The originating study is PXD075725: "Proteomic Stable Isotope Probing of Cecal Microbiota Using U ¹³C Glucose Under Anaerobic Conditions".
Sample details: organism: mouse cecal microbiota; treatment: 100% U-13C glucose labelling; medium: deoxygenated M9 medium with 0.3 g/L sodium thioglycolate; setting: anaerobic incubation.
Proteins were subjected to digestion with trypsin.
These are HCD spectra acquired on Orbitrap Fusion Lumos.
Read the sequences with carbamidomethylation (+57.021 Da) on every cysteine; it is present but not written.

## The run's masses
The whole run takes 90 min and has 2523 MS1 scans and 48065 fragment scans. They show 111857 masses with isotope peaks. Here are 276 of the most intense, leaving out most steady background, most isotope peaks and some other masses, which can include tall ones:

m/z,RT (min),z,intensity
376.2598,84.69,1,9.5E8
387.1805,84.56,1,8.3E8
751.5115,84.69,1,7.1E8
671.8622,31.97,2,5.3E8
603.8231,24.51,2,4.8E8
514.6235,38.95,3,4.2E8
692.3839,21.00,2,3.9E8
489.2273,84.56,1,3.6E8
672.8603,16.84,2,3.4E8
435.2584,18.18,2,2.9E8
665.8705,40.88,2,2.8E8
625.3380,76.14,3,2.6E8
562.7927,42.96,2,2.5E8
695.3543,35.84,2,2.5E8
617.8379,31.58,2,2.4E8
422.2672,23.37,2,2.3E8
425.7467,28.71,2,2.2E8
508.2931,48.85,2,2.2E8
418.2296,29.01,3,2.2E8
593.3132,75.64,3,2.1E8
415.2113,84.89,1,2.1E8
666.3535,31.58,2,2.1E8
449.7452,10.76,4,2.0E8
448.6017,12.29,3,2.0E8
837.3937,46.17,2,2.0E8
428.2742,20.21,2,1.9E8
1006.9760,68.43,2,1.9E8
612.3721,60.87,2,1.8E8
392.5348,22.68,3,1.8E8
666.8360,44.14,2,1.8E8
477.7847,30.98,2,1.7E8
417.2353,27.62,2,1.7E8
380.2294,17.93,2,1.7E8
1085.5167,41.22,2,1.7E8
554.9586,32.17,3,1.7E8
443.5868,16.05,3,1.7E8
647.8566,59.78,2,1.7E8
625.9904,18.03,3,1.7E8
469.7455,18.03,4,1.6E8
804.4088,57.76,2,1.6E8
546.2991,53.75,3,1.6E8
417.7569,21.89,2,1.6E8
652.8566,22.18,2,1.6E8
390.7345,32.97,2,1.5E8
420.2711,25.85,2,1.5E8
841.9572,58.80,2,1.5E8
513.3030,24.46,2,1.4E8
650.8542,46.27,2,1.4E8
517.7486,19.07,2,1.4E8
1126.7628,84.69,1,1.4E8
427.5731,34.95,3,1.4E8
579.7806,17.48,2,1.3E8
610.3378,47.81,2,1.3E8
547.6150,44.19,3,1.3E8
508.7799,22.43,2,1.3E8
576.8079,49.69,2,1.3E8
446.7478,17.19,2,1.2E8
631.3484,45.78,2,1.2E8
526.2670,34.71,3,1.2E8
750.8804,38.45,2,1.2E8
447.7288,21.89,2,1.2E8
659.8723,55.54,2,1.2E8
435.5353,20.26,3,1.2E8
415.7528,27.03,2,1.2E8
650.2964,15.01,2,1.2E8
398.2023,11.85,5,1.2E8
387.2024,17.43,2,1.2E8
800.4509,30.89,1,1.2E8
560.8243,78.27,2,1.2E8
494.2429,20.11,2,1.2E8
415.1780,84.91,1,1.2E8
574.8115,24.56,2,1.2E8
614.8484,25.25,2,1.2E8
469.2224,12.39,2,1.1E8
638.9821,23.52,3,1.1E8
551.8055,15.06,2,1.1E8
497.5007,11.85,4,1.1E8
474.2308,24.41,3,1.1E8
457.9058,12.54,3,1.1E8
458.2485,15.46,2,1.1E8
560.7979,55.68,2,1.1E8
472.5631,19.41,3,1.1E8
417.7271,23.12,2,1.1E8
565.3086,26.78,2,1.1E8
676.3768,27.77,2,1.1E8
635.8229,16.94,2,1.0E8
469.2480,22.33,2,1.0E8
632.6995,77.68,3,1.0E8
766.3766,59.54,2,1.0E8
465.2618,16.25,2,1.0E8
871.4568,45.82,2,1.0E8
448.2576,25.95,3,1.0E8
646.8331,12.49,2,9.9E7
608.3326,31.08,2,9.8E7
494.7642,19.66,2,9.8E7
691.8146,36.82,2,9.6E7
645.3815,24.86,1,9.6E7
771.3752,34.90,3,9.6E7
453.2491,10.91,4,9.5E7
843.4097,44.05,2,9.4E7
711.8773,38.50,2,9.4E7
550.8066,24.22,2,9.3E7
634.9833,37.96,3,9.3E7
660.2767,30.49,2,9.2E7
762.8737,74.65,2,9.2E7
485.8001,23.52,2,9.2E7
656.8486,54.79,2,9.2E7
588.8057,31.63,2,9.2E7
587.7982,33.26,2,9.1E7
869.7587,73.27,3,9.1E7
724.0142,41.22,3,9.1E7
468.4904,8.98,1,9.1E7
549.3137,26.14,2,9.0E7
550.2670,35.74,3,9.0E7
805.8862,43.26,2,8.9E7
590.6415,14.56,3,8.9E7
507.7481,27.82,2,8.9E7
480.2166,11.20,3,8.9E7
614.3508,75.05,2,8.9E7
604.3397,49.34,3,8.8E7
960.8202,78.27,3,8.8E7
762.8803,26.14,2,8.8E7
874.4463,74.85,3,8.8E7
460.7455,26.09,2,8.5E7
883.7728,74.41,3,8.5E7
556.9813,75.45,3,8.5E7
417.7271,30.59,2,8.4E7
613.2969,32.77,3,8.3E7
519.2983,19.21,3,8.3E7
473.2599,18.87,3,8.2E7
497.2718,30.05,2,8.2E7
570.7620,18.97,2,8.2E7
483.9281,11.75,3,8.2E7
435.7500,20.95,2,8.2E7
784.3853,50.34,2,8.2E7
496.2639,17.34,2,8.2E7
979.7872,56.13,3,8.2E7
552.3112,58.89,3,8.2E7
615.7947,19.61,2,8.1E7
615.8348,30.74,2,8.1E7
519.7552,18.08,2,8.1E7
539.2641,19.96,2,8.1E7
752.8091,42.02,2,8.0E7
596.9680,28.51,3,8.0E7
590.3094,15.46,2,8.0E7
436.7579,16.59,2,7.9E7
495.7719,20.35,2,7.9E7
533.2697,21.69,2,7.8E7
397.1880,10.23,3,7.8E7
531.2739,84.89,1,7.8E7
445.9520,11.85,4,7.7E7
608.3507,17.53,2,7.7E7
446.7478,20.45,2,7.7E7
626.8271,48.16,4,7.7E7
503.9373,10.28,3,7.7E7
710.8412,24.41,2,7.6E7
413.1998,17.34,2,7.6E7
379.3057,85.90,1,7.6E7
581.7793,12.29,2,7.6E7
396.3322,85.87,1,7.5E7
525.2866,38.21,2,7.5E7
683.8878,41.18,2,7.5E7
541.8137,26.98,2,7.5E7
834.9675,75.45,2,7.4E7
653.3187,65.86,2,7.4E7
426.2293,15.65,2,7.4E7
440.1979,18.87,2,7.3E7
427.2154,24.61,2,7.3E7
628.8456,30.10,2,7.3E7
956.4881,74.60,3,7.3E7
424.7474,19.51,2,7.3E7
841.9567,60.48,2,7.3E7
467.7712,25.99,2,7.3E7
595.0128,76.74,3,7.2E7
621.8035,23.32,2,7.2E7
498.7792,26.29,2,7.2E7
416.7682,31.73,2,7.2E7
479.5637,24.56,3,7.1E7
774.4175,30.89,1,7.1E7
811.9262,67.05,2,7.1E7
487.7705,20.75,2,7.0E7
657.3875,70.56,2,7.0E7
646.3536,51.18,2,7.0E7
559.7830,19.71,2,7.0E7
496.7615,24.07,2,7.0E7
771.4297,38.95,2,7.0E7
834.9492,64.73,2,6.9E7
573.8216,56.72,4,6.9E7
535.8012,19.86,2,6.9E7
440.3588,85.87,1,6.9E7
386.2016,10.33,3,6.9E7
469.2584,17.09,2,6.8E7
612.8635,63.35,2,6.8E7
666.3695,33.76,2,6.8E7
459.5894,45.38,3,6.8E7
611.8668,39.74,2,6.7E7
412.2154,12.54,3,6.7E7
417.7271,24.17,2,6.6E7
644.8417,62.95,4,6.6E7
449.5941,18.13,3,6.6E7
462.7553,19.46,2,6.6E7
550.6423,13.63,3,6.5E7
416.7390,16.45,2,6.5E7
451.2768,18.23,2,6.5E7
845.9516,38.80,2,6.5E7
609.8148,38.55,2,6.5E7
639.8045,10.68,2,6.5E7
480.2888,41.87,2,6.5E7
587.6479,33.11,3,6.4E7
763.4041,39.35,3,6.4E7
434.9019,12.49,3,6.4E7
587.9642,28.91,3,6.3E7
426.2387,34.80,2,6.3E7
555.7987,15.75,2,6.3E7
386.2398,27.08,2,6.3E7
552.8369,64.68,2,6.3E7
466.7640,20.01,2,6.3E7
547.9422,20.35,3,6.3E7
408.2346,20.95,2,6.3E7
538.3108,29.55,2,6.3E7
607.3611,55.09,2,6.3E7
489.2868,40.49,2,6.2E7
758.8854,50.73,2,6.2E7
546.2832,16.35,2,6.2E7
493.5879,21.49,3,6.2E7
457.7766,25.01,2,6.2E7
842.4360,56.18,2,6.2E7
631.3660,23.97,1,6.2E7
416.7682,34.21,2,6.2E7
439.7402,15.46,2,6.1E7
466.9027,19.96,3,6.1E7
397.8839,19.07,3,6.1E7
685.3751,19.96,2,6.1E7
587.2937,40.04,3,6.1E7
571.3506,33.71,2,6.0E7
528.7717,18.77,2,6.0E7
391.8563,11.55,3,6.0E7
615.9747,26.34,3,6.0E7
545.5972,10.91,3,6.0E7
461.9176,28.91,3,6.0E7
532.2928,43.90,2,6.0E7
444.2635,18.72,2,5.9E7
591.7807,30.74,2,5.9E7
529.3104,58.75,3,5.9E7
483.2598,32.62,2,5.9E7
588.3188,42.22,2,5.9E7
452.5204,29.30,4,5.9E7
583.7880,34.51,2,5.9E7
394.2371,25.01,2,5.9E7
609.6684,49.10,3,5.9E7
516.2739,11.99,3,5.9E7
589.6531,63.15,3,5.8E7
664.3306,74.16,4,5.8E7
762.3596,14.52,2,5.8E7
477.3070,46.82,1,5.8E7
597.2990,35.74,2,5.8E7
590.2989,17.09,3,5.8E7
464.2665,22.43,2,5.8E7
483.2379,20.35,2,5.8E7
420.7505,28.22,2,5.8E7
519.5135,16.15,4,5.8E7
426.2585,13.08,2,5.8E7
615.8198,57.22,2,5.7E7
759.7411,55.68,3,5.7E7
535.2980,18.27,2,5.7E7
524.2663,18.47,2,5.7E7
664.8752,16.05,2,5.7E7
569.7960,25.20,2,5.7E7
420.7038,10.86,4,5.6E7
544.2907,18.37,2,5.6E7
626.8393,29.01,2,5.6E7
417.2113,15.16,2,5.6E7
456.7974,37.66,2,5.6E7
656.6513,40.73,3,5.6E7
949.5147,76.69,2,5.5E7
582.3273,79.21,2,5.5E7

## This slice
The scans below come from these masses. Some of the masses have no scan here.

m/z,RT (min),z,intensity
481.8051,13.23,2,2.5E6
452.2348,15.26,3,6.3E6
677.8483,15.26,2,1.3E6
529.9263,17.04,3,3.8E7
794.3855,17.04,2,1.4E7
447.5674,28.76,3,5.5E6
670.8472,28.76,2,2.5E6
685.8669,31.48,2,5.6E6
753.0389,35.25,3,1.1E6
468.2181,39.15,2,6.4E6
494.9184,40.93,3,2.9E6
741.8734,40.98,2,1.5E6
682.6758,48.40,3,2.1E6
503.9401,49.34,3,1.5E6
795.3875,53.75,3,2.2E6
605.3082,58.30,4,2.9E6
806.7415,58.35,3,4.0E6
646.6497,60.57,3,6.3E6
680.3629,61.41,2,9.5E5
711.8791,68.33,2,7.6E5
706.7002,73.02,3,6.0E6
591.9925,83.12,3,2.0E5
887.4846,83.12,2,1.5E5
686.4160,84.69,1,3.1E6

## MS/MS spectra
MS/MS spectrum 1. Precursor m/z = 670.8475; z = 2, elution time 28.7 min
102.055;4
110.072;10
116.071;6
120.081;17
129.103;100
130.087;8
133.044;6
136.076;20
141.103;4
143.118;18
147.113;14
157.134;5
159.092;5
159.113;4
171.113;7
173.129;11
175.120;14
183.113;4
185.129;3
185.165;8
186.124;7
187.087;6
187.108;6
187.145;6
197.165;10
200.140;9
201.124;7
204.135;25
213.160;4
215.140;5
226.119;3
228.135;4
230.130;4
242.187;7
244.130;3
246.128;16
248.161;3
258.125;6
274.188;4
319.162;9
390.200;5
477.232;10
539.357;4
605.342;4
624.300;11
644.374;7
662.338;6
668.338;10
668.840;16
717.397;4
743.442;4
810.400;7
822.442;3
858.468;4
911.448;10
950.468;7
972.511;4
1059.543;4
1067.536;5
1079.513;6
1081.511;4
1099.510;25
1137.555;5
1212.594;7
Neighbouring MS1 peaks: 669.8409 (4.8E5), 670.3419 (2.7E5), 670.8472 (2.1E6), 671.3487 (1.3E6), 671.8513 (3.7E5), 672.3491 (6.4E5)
Shortlist: {"KIGMTSVFSADGK": "confident"}
Assigned peaks: 147.113 is y1 | 204.135 is y2 | 319.162 is y3 | 390.200 is y4 | 477.232 is y5 | 624.300 is y6 | 810.400 is y8 | 911.448 is y9 | 1099.510 is y11 | 1212.594 is y12 | 242.187 is b2 | 717.397 is b7 | 1137.555 is b11 | 129.103 is y1-H2O | 130.087 is y1-NH3 | 186.124 is y2-H2O | 187.108 is y2-NH3 | 662.338 is precursor-NH3 2+ | 120.081 is imm. F

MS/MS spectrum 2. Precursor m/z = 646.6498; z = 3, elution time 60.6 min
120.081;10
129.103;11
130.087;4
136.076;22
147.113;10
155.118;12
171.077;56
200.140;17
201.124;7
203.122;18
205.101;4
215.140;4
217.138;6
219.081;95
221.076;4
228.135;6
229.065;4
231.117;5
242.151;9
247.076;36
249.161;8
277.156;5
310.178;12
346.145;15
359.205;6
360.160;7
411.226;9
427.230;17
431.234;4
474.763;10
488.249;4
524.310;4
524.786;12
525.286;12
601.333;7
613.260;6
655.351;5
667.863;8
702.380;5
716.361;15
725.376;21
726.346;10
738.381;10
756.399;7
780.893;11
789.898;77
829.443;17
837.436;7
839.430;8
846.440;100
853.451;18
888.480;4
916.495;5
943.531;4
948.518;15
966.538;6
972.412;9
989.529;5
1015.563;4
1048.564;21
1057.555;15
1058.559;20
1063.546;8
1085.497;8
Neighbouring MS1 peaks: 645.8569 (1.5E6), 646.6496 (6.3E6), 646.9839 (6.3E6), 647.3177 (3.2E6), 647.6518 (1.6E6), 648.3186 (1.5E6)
Shortlist: no confident match

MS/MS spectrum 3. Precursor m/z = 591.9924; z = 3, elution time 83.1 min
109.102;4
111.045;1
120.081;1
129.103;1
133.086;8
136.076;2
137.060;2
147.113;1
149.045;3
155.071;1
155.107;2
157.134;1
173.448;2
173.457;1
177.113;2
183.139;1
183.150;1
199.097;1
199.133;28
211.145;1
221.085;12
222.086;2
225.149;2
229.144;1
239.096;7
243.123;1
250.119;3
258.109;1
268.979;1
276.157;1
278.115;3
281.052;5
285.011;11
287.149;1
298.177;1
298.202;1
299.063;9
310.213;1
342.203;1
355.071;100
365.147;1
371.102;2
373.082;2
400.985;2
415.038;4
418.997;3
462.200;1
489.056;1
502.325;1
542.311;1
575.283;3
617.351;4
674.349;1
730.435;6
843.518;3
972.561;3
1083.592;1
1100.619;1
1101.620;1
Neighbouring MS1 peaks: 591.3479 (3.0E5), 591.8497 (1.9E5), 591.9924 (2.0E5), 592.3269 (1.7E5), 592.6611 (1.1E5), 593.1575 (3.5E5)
Shortlist: {"NYSPIVQELLDLIEK": "probable"}
Assigned peaks: 147.113 is y1 | 276.157 is y2 | 502.325 is y4 | 617.351 is y5 | 730.435 is y6 | 843.518 is y7 | 972.561 is y8 | 1100.619 is y9 | 278.115 is b2 | 365.147 is b3 | 462.200 is b4 | 575.283 is b5 | 674.349 is b6 | 129.103 is y1-H2O | 1083.592 is y9-NH3 | 250.119 is a2 | 136.076 is imm. Y | 1101.620 is y9 isotope

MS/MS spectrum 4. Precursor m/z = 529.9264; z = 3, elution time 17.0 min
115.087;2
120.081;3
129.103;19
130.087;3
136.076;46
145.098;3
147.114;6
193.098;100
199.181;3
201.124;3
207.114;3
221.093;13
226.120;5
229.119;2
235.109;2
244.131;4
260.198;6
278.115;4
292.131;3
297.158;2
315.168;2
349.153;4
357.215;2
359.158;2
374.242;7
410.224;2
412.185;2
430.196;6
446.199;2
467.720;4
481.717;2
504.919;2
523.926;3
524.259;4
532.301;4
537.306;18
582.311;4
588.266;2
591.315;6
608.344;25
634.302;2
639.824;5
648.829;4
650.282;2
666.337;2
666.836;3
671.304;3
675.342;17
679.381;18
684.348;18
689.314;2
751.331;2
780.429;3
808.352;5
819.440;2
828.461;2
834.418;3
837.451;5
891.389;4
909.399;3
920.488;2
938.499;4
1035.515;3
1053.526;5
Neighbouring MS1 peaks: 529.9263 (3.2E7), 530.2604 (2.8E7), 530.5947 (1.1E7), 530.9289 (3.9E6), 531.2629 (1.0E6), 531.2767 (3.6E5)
Shortlist: {"GYADKDTGTAAYNLK": "confident"}
Assigned peaks: 147.114 is y1 | 260.198 is y2 | 374.242 is y3 | 537.306 is y4 | 608.344 is y5 | 679.381 is y6 | 780.429 is y7 | 837.451 is y8 | 938.499 is y9 | 1053.526 is y10 | 591.315 is y11 2+ | 648.829 is y12 2+ | 684.348 is y13 2+ | 221.093 is b2 | 292.131 is b3 | 650.282 is b6 | 751.331 is b7 | 808.352 is b8 | 909.399 is b9 | 129.103 is y1-H2O | 130.087 is y1-NH3 | 357.215 is y3-NH3 | 819.440 is y8-H2O | 410.224 is y8-H2O 2+ | 920.488 is y9-H2O | 1035.515 is y10-H2O | 582.311 is y11-H2O 2+ | 639.824 is y12-H2O 2+ | 675.342 is y13-H2O 2+ | 891.389 is b9-H2O | 446.199 is b9-H2O 2+ | 481.717 is b10-H2O 2+ | 193.098 is a2 | 523.926 is precursor-H2O 3+ | 524.259 is precursor-NH3 3+ | 207.114 is int YA-CO | 235.109 is int YA | 244.131 is int DK | 278.115 is int YN | 315.168 is int ADK | 349.153 is int AYN | 359.158 is int DKD | 430.196 is int ADKD | 136.076 is imm. Y

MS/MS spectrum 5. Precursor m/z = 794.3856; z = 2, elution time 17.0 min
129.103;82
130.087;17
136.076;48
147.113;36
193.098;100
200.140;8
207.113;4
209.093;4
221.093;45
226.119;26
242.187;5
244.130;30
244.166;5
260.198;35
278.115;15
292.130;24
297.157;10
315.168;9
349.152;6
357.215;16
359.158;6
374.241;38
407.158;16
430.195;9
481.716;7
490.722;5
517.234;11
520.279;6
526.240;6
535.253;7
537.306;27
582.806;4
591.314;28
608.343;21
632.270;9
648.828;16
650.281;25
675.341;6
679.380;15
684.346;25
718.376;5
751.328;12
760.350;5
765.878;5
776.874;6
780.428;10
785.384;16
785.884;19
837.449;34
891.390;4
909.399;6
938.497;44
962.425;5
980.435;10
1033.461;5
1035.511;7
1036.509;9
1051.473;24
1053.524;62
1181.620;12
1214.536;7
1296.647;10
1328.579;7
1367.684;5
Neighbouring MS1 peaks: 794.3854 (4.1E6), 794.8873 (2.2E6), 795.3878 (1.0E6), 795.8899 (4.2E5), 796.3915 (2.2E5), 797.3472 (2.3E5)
The same neutral mass as scan 4, at another charge and at about the same time. Shared peaks include that scan's y6, y7, y8, y9, y10, y11 2+, y12 2+ and y13 2+.
Shortlist: {"GYADKDTGTAAYNLK": "confident"}
Assigned peaks: 147.113 is y1 | 260.198 is y2 | 374.241 is y3 | 537.306 is y4 | 608.343 is y5 | 679.380 is y6 | 780.428 is y7 | 837.449 is y8 | 938.497 is y9 | 1053.524 is y10 | 1181.620 is y11 | 591.314 is y11 2+ | 1296.647 is y12 | 648.828 is y12 2+ | 1367.684 is y13 | 684.346 is y13 2+ | 765.878 is y14 2+ | 221.093 is b2 | 292.130 is b3 | 407.158 is b4 | 535.253 is b5 | 650.281 is b6 | 751.328 is b7 | 909.399 is b9 | 980.435 is b10 | 490.722 is b10 2+ | 1051.473 is b11 | 526.240 is b11 2+ | 1214.536 is b12 | 1328.579 is b13 | 129.103 is y1-H2O | 130.087 is y1-NH3 | 242.187 is y2-H2O | 357.215 is y3-NH3 | 520.279 is y4-NH3 | 1035.511 is y10-H2O | 582.806 is y11-NH3 2+ | 675.341 is y13-H2O 2+ | 632.270 is b6-H2O | 891.390 is b9-H2O | 962.425 is b10-H2O | 481.716 is b10-H2O 2+ | 1033.461 is b11-H2O | 193.098 is a2 | 785.384 is precursor-H2O 2+ | 244.130 is int DK | 278.115 is int YN | 315.168 is int ADK | 349.152 is int AYN | 359.158 is int DKD | 430.195 is int ADKD | 136.076 is imm. Y | 785.884 is precursor-H2O 2+ isotope | 1036.509 is y10-H2O isotope

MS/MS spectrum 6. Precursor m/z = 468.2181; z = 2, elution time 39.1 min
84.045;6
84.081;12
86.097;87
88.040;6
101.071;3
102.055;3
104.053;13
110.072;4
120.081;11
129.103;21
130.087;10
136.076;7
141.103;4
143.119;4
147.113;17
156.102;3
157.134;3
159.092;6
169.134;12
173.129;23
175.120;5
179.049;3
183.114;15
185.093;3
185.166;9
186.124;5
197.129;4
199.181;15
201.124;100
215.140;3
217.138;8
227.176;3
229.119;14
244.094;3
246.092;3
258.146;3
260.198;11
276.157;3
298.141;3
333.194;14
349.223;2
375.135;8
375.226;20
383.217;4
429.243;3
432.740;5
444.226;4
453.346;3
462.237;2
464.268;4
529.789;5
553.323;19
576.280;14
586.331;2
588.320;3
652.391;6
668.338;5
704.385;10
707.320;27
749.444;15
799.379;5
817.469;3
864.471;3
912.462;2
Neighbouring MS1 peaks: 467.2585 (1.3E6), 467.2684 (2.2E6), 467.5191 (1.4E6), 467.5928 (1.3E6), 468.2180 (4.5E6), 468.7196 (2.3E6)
Shortlist: {"DLMNEWK": "probable"}
Assigned peaks: 147.113 is y1 | 333.194 is y2 | 462.237 is y3 | 576.280 is y4 | 707.320 is y5 | 229.119 is b2 | 129.103 is y1-H2O | 130.087 is y1-NH3 | 444.226 is y3-H2O | 88.040 is a1 | 201.124 is a2 | 244.094 is int NE | 246.092 is int MN | 375.135 is int MNE | 84.045 is imm. E-H2O | 84.081 is imm. K-NH3 | 86.097 is imm. L/I | 102.055 is imm. E | 104.053 is imm. M | 159.092 is imm. W

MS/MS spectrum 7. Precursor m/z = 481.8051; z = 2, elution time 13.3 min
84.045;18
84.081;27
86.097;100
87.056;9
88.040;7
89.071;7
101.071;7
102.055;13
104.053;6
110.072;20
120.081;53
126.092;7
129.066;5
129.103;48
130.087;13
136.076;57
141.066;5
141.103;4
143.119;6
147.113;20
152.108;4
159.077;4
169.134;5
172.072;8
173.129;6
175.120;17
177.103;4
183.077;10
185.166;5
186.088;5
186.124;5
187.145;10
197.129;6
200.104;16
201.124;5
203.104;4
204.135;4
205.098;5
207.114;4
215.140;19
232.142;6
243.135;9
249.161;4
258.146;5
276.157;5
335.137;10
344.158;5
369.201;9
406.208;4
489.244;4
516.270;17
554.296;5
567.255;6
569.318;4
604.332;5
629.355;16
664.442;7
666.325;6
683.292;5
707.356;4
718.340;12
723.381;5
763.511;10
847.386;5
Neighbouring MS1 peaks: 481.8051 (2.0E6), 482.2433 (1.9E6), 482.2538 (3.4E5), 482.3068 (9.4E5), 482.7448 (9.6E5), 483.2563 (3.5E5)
Shortlist: {"AQVYILKK": "unlikely"}
Assigned peaks: 147.113 is y1 | 664.442 is y5 | 763.511 is y6 | 200.104 is b2 | 129.103 is y1-H2O | 130.087 is y1-NH3 | 183.077 is b2-NH3 | 84.045 is imm. Q-NH3 | 84.081 is imm. K-NH3 | 86.097 is imm. L/I | 101.071 is imm. Q | 136.076 is imm. Y

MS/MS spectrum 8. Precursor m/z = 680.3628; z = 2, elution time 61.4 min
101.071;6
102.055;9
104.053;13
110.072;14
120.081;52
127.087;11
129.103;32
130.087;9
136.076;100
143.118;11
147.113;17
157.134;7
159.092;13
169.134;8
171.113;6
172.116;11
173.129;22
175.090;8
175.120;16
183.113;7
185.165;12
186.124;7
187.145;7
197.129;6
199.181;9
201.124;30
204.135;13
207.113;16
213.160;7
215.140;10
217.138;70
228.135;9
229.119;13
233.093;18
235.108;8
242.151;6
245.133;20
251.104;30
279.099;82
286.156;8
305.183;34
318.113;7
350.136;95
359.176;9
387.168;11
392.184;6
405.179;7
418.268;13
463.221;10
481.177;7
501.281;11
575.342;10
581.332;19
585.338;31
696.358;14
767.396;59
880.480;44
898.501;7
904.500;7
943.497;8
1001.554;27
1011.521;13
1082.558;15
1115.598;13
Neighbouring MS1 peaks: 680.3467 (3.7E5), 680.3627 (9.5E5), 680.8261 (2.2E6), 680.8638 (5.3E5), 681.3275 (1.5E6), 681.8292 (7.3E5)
Shortlist: unassigned

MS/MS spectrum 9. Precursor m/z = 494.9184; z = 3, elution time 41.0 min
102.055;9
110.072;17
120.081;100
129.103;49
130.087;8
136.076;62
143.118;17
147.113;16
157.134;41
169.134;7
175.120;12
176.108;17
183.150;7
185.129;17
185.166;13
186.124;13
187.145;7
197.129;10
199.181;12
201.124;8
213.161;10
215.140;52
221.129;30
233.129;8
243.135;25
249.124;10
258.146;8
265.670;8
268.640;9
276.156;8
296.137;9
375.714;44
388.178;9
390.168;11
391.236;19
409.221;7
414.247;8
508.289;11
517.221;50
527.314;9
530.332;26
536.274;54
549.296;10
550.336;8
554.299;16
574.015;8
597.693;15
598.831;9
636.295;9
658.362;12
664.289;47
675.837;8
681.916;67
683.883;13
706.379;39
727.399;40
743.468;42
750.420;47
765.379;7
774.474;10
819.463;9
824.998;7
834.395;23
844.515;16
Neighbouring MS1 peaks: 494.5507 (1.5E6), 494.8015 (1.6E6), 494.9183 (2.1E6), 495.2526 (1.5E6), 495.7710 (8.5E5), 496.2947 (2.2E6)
Shortlist: {"RACEFLGLPYEK": "confident"}
Assigned peaks: 147.113 is y1 | 276.156 is y2 | 536.274 is y4 | 268.640 is y4 2+ | 706.379 is y6 | 819.463 is y7 | 388.178 is b3 | 517.221 is b4 | 664.289 is b5 | 834.395 is b7 | 129.103 is y1-H2O | 130.087 is y1-NH3 | 258.146 is y2-H2O | 636.295 is a5 | 390.168 is int PYE | 102.055 is imm. E | 120.081 is imm. F | 136.076 is imm. Y

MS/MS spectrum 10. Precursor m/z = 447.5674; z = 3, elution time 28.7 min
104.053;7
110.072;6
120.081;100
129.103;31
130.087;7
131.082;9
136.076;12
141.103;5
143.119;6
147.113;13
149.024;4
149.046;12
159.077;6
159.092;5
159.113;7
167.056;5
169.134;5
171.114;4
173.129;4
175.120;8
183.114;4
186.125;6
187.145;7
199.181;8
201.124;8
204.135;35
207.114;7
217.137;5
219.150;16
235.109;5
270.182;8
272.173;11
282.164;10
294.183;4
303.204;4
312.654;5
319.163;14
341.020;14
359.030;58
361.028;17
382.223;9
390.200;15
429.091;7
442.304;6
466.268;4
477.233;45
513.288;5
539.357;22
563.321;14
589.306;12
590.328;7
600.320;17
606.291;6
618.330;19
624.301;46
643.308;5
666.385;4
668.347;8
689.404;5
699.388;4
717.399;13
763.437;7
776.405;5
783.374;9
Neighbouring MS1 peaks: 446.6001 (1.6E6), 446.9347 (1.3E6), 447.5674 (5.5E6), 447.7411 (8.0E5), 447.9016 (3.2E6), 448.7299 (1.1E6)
The same neutral mass as scan 1, in a different charge state and at about the same time. Shared peaks include scan 1's b7, y1, y2, y3, y4, y5 and y6.
Shortlist: {"KIGMTSVFSADGK": "confident"}
Assigned peaks: 147.113 is y1 | 204.135 is y2 | 319.163 is y3 | 390.200 is y4 | 477.233 is y5 | 624.301 is y6 | 312.654 is y6 2+ | 618.330 is b6 | 717.399 is b7 | 129.103 is y1-H2O | 130.087 is y1-NH3 | 186.125 is y2-H2O | 606.291 is y6-H2O | 141.103 is b3-H2O 2+ | 207.114 is b4-NH3 2+ | 513.288 is b5-H2O | 600.320 is b6-H2O | 699.388 is b7-H2O | 689.404 is a7 | 131.082 is int SA-CO | 143.119 is int IG-CO | 159.077 is int SA | 171.114 is int IG | 235.109 is int FS | 104.053 is imm. M | 120.081 is imm. F

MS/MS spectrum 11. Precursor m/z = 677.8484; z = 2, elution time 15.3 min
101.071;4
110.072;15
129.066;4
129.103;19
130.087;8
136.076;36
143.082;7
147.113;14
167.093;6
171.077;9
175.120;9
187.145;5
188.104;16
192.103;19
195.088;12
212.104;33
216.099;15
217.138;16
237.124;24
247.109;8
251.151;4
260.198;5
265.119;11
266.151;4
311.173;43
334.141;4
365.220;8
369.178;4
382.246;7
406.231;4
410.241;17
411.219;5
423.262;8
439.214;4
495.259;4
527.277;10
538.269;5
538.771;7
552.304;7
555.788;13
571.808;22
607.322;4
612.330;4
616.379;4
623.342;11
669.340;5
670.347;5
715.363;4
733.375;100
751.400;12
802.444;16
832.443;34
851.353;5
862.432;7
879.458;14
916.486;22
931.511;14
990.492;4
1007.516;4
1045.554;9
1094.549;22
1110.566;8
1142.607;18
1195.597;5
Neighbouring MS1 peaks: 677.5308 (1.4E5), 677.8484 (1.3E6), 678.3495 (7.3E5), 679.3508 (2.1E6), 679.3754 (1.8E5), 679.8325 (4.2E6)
Shortlist: {"MIGHNGEINTIR": "confident"}
Assigned peaks: 175.120 is y1 | 616.379 is y5 | 802.444 is y7 | 916.486 is y8 | 527.277 is y9 2+ | 1110.566 is y10 | 555.788 is y10 2+ | 612.330 is y11 2+ | 439.214 is b4 | 217.138 is a2 | 411.219 is a4 | 669.340 is precursor-NH3 2+ | 110.072 is imm. H

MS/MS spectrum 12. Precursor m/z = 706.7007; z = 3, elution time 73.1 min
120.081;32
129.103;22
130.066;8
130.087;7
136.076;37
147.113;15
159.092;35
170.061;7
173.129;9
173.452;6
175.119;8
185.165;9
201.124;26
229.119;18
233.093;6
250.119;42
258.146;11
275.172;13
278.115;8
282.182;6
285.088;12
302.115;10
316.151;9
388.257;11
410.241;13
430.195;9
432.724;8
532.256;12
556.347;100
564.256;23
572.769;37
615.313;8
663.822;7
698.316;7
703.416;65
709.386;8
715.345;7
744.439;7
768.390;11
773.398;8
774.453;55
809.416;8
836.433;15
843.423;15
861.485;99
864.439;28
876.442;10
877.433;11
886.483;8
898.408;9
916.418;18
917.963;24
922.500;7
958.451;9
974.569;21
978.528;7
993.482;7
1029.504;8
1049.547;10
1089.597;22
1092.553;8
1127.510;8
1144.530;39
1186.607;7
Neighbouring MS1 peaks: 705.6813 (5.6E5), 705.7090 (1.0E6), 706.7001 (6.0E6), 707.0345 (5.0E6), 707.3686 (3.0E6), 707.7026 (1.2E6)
Shortlist: {"WDGKDLGGSLDLSAFPALQK": "confident"}
Assigned peaks: 147.113 is y1 | 275.172 is y2 | 388.257 is y3 | 556.347 is y5 | 703.416 is y6 | 774.453 is y7 | 861.485 is y8 | 974.569 is y9 | 1089.597 is y10 | 302.115 is b2 | 715.345 is b6 | 916.418 is b9 | 1029.504 is b10 | 1144.530 is b11 | 572.769 is b11 2+ | 129.103 is y1-H2O | 130.087 is y1-NH3 | 258.146 is y2-NH3 | 698.316 is b6-NH3 | 898.408 is b9-H2O | 1127.510 is b11-NH3 | 564.256 is b11-NH3 2+ | 663.822 is b13-H2O 2+ | 173.129 is int SL-CO | 201.124 is int SL | 229.119 is int DL | 282.182 is int PAL | 316.151 is int SLD | 410.241 is int PALQ | 120.081 is imm. F | 159.092 is imm. W

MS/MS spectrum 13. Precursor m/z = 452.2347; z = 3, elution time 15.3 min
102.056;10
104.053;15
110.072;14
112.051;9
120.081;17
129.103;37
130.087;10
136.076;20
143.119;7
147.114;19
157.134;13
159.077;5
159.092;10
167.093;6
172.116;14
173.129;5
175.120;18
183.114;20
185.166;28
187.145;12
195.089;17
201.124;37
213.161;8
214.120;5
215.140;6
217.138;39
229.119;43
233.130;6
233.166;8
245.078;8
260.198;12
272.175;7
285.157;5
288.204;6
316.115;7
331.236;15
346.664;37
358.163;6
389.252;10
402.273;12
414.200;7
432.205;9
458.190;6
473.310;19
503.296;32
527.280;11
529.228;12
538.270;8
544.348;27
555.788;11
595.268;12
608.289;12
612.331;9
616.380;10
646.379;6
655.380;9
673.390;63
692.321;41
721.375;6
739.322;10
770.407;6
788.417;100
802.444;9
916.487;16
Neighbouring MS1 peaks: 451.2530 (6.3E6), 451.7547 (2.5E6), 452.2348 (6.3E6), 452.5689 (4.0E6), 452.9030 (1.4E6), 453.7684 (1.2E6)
The same neutral mass as scan 11, in a different charge state and at about the same time. The peaks in common include scan 11's y1, y5, y7, y8, y9 2+, y10 2+ and y11 2+.
Shortlist: {"MIGHNGEINTIR": "confident"}
Assigned peaks: 175.120 is y1 | 288.204 is y2 | 389.252 is y3 | 503.296 is y4 | 616.380 is y5 | 802.444 is y7 | 916.487 is y8 | 527.280 is y9 2+ | 555.788 is y10 2+ | 612.331 is y11 2+ | 739.322 is b7 | 217.138 is a2 | 414.200 is int NGEI | 102.056 is imm. E | 104.053 is imm. M | 110.072 is imm. H

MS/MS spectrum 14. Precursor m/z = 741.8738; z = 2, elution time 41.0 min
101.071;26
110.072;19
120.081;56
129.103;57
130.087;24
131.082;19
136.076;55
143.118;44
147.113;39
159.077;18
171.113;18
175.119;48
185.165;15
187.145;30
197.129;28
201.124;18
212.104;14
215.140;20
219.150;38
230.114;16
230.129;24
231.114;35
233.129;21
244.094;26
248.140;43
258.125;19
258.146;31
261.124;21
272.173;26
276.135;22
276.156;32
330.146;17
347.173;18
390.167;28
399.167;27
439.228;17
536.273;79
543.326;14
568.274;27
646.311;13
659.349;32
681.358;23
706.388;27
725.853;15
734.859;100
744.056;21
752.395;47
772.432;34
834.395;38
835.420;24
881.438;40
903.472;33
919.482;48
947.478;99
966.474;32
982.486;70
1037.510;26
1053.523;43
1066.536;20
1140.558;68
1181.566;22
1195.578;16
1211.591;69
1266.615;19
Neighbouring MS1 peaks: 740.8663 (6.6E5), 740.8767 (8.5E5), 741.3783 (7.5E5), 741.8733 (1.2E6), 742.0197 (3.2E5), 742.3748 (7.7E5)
Same neutral mass as scan 9, at another charge and at about the same time. Recurring here: that scan's b7, y1, y2 and y4.
Shortlist: {"RACEFLGLPYEK": "probable"}
Assigned peaks: 147.113 is y1 | 276.156 is y2 | 536.273 is y4 | 834.395 is b7 | 947.478 is b8 | 129.103 is y1-H2O | 130.087 is y1-NH3 | 258.146 is y2-H2O | 919.482 is a8 | 390.167 is int PYE | 120.081 is imm. F | 136.076 is imm. Y
Probably co-isolated: AVQDYMIQEVQR/2 at m/z 740.37, with 171.113 is b2 | 175.119 is y1 | 659.349 is y5 | 772.432 is y6 | 903.472 is y7 | 1066.536 is y8 | 1181.566 is y9

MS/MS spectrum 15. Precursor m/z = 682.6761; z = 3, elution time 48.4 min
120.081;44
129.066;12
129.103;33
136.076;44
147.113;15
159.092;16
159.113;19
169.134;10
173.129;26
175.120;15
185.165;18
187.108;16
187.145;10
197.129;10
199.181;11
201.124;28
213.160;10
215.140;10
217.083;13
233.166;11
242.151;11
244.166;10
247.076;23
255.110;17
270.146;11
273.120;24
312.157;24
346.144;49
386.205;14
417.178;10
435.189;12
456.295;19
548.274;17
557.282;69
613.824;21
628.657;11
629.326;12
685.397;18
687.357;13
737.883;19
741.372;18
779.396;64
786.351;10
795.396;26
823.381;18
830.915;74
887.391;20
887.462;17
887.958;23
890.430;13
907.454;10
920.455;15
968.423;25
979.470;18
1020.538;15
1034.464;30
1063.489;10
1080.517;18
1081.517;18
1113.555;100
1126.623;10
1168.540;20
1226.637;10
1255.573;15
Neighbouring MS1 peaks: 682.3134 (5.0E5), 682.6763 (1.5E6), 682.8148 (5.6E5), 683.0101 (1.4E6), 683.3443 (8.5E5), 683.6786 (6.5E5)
Shortlist: {"GSQIADTFLPSDDKDAPLR": "confident"}
Assigned peaks: 175.120 is y1 | 456.295 is y4 | 1113.555 is y10 | 557.282 is y10 2+ | 1226.637 is y11 | 613.824 is y11 2+ | 687.357 is y12 2+ | 737.883 is y13 2+ | 795.396 is y14 2+ | 830.915 is y15 2+ | 887.462 is y16 2+ | 273.120 is b3 | 386.205 is b4 | 548.274 is y10-H2O 2+ | 255.110 is b3-H2O | 435.189 is int ADTF | 120.081 is imm. F | 887.958 is y16 2+ isotope

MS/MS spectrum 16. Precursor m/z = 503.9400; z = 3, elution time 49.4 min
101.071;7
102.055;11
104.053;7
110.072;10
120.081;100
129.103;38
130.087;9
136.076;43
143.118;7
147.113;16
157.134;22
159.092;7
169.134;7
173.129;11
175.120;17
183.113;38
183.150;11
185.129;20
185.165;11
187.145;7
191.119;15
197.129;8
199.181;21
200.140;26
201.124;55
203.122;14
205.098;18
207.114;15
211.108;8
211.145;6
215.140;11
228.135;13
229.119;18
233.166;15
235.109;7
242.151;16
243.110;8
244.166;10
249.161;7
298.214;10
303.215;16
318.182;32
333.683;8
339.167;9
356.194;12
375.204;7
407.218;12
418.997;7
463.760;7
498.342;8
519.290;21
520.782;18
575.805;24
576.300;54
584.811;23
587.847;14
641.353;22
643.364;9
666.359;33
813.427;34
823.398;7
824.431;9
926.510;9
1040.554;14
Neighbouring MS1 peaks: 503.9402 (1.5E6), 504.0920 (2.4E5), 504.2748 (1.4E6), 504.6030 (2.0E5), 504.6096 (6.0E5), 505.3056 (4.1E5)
Shortlist: {"EVIQNLFFSEKR": "confident"}
Assigned peaks: 175.120 is y1 | 303.215 is y2 | 519.290 is y4 | 666.359 is y5 | 333.683 is y5 2+ | 813.427 is y6 | 407.218 is y6 2+ | 926.510 is y7 | 463.760 is y7 2+ | 1040.554 is y8 | 520.782 is y8 2+ | 584.811 is y9 2+ | 641.353 is y10 2+ | 229.119 is b2 | 575.805 is y9-H2O 2+ | 576.300 is y9-NH3 2+ | 211.108 is b2-H2O | 102.055 is a1 | 201.124 is a2 | 200.140 is int NL-CO | 207.114 is int FS-CO | 228.135 is int NL | 235.109 is int FS | 242.151 is int IQ | 243.110 is int QN | 356.194 is int IQN | 375.204 is int NLF | 101.071 is imm. Q | 120.081 is imm. F

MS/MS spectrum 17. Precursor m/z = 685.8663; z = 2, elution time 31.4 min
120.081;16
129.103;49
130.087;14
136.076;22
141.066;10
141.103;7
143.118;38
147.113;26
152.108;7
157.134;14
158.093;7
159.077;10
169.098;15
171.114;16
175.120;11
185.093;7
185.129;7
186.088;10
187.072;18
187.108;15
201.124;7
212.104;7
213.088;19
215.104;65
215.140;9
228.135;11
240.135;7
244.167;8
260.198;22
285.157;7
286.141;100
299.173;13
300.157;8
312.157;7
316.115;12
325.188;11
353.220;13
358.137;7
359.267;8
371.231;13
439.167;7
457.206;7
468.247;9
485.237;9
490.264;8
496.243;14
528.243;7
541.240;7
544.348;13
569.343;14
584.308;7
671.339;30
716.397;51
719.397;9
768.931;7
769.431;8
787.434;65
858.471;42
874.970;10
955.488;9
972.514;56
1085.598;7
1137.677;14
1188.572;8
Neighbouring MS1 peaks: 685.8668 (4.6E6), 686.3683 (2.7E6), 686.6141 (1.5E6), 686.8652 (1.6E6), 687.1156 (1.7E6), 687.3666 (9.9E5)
Shortlist: {"VDALNAAGDNAVIK": "confident"}
Assigned peaks: 147.113 is y1 | 260.198 is y2 | 359.267 is y3 | 544.348 is y5 | 716.397 is y7 | 787.434 is y8 | 858.471 is y9 | 972.514 is y10 | 1085.598 is y11 | 215.104 is b2 | 286.141 is b3 | 584.308 is b6 | 129.103 is y1-H2O | 130.087 is y1-NH3 | 769.431 is y8-H2O | 955.488 is y10-NH3 | 496.243 is b5-NH3 | 187.108 is a2 | 143.118 is int AV-CO | 157.134 is int AL-CO | 158.093 is int NA-CO | 159.077 is int DA-CO | 171.114 is int AV | 185.129 is int AL | 186.088 is int NA | 187.072 is int DA | 228.135 is int LN | 285.157 is int NAV | 299.173 is int ALN | 300.157 is int DAL | 358.137 is int AGDN

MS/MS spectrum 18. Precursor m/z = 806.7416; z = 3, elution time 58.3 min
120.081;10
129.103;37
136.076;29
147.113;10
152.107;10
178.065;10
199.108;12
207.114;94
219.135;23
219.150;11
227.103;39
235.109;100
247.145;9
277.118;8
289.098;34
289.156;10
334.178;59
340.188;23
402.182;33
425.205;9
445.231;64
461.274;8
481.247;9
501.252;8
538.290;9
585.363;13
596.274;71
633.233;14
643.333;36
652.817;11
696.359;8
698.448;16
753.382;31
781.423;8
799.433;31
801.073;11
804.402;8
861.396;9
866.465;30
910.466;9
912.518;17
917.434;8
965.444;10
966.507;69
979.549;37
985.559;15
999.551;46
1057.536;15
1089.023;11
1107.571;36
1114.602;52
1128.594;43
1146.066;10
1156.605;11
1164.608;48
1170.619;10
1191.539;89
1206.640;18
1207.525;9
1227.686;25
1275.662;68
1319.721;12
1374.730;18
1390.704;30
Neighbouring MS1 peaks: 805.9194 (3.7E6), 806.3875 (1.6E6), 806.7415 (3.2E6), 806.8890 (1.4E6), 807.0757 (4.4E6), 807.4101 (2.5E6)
Shortlist: {"KLTEIIGTEELPEDEWEKMK": "probable"}
Assigned peaks: 147.113 is y1 | 965.444 is y7 | 1191.539 is y9 | 596.274 is y9 2+ | 652.817 is y10 2+ | 917.434 is y15 2+ | 1089.023 is y18 2+ | 585.363 is b5 | 698.448 is b6 | 985.559 is b9 | 1114.602 is b10 | 1227.686 is b11 | 129.103 is y1-H2O | 801.073 is precursor-NH3 3+ | 340.188 is int ELP
Probably co-isolated: DSGCNVIIGLYEGSK/2 at m/z 806.39, with 633.233 is b6 | 696.359 is y6 | 753.382 is y7 | 866.465 is y8 | 979.549 is y9

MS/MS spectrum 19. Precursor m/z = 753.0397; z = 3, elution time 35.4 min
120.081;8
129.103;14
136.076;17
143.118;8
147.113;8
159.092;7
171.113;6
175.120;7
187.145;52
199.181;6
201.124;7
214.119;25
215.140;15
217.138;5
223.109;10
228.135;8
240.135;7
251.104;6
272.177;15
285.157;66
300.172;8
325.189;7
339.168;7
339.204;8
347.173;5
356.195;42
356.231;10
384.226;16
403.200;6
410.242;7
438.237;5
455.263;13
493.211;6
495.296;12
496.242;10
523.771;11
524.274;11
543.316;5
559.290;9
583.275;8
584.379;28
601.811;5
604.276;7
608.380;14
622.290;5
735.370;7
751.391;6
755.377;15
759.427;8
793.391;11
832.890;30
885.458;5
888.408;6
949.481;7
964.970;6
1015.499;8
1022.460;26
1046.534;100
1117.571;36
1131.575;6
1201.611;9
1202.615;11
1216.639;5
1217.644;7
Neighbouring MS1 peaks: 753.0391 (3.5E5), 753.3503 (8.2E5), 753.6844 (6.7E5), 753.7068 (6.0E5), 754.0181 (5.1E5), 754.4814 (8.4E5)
Shortlist: unidentified

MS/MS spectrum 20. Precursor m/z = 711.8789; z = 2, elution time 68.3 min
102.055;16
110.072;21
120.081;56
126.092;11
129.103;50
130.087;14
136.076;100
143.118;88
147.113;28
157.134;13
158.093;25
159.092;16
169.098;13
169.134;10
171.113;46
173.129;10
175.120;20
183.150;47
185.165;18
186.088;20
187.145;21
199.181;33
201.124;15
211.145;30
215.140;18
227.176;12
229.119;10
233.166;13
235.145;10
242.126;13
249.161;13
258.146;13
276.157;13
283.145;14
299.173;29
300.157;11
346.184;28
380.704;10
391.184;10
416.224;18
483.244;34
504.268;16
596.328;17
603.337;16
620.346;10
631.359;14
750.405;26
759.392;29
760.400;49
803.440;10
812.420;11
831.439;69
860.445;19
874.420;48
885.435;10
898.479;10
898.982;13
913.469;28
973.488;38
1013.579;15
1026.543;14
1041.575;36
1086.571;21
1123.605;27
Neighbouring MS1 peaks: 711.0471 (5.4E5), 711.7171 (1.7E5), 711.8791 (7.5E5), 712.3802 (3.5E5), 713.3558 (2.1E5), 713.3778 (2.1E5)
Shortlist: {"AVEPLYFVIDEK": "confident"}
Assigned peaks: 147.113 is y1 | 276.157 is y2 | 391.184 is y3 | 504.268 is y4 | 603.337 is y5 | 750.405 is y6 | 913.469 is y7 | 1123.605 is y9 | 171.113 is b2 | 300.157 is b3 | 129.103 is y1-H2O | 130.087 is y1-NH3 | 258.146 is y2-H2O | 143.118 is a2 | 620.346 is int PLYFV | 102.055 is imm. E | 120.081 is imm. F | 136.076 is imm. Y

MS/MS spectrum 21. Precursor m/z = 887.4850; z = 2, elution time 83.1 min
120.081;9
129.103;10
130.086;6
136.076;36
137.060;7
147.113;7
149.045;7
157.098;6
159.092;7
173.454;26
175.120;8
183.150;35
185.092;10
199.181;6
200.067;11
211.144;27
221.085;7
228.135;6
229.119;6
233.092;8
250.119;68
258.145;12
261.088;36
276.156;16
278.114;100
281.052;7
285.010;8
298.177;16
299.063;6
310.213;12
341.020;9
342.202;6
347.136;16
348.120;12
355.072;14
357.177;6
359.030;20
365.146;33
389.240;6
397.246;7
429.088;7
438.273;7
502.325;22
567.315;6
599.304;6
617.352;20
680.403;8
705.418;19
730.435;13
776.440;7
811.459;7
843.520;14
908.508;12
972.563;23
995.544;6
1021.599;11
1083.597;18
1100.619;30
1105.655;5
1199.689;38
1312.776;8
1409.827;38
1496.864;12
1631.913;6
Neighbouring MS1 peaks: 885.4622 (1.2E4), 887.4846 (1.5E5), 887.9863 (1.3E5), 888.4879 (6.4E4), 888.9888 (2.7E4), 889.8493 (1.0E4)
The same neutral mass as scan 3, at another charge and at about the same time. The peaks in common include scan 3's y1, y2, y4, y5, y6, y7, y8 and y9.
Shortlist: {"NYSPIVQELLDLIEK": "confident"}
Assigned peaks: 147.113 is y1 | 276.156 is y2 | 389.240 is y3 | 502.325 is y4 | 617.352 is y5 | 730.435 is y6 | 843.520 is y7 | 972.563 is y8 | 1100.619 is y9 | 1199.689 is y10 | 1312.776 is y11 | 1409.827 is y12 | 705.418 is y12 2+ | 1496.864 is y13 | 278.114 is b2 | 365.146 is b3 | 129.103 is y1-H2O | 130.086 is y1-NH3 | 258.145 is y2-H2O | 1083.597 is y9-NH3 | 261.088 is b2-NH3 | 347.136 is b3-H2O | 348.120 is b3-NH3 | 250.119 is a2 | 157.098 is int SP-CO | 183.150 is int PI-CO | 185.092 is int SP | 211.144 is int PI | 228.135 is int VQ | 229.119 is int LD | 298.177 is int SPI | 310.213 is int PIV | 342.202 is int LLD | 357.177 is int VQE | 397.246 is int SPIV | 438.273 is int PIVQ | 567.315 is int PIVQE | 680.403 is int PIVQEL | 136.076 is imm. Y

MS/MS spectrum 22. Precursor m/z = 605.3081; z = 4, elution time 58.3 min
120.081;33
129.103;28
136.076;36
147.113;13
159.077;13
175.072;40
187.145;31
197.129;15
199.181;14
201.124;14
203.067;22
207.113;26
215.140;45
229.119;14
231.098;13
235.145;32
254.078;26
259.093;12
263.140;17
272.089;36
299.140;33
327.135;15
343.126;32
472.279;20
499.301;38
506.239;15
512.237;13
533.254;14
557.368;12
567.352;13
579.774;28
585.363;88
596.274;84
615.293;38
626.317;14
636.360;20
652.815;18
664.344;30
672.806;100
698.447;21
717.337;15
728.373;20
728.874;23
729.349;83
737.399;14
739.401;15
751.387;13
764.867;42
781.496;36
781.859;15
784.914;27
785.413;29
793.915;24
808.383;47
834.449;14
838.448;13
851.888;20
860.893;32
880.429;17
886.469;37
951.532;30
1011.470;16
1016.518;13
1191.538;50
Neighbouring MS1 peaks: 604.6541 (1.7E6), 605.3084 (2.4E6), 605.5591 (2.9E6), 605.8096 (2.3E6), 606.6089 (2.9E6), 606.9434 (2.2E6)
The same neutral mass as scan 18, in a different charge state and at about the same time. The peaks in common include that scan's b5, b6, y1, y9, y9 2+ and y10 2+.
Shortlist: {"KLTEIIGTEELPEDEWEKMK": "probable"}
Assigned peaks: 147.113 is y1 | 1191.538 is y9 | 596.274 is y9 2+ | 652.815 is y10 2+ | 717.337 is y11 2+ | 781.859 is y12 2+ | 860.893 is y14 2+ | 472.279 is b4 | 585.363 is b5 | 698.447 is b6 | 784.914 is b14 2+ | 129.103 is y1-H2O | 851.888 is y14-H2O 2+ | 567.352 is b5-H2O | 557.368 is a5 | 785.413 is b14 2+ isotope

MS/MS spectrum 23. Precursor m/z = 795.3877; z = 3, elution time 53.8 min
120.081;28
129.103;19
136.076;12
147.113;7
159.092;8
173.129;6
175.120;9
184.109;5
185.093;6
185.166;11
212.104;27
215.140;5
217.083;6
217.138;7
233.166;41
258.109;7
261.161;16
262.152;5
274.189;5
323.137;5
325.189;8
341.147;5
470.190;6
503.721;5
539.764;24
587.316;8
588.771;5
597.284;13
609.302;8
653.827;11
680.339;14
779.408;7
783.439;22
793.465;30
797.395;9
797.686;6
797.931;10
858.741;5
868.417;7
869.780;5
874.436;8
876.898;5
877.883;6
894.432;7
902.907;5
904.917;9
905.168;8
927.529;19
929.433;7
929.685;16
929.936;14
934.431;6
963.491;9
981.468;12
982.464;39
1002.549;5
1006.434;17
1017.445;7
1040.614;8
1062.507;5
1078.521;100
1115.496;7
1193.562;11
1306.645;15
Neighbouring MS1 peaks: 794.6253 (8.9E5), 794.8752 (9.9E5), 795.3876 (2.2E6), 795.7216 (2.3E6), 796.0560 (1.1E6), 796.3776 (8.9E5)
Shortlist: {"IMVCHNLNPNIPSDVAFAESR": "confident"}
Assigned peaks: 175.120 is y1 | 262.152 is y2 | 609.302 is y5 | 680.339 is y6 | 779.408 is y7 | 894.432 is y8 | 981.468 is y9 | 1078.521 is y10 | 539.764 is y10 2+ | 868.417 is b7 | 982.464 is b8 | 1193.562 is b10 | 597.284 is b10 2+ | 1306.645 is b11 | 653.827 is b11 2+ | 588.771 is b10-NH3 2+ | 217.138 is a2 | 184.109 is int NP-CO | 185.093 is int PS | 212.104 is int NP | 217.083 is int ES | 325.189 is int LNP | 120.081 is imm. F

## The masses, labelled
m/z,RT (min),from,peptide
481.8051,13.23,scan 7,AQVYILKK (only a guess)
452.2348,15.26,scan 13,MIGHNGEINTIR
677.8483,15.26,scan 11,MIGHNGEINTIR
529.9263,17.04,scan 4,GYADKDTGTAAYNLK
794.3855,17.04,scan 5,GYADKDTGTAAYNLK
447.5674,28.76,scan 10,KIGMTSVFSADGK
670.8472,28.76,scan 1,KIGMTSVFSADGK
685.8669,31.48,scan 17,VDALNAAGDNAVIK
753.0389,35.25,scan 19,no label
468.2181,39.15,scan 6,DLMNEWK
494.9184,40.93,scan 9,RACEFLGLPYEK
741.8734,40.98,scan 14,RACEFLGLPYEK
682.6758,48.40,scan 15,GSQIADTFLPSDDKDAPLR
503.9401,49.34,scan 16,EVIQNLFFSEKR
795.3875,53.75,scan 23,IMVCHNLNPNIPSDVAFAESR
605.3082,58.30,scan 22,KLTEIIGTEELPEDEWEKMK
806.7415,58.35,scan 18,KLTEIIGTEELPEDEWEKMK
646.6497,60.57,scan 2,no label
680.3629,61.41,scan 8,no label
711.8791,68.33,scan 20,AVEPLYFVIDEK
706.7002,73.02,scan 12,WDGKDLGGSLDLSAFPALQK
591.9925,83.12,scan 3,NYSPIVQELLDLIEK
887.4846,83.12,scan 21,NYSPIVQELLDLIEK
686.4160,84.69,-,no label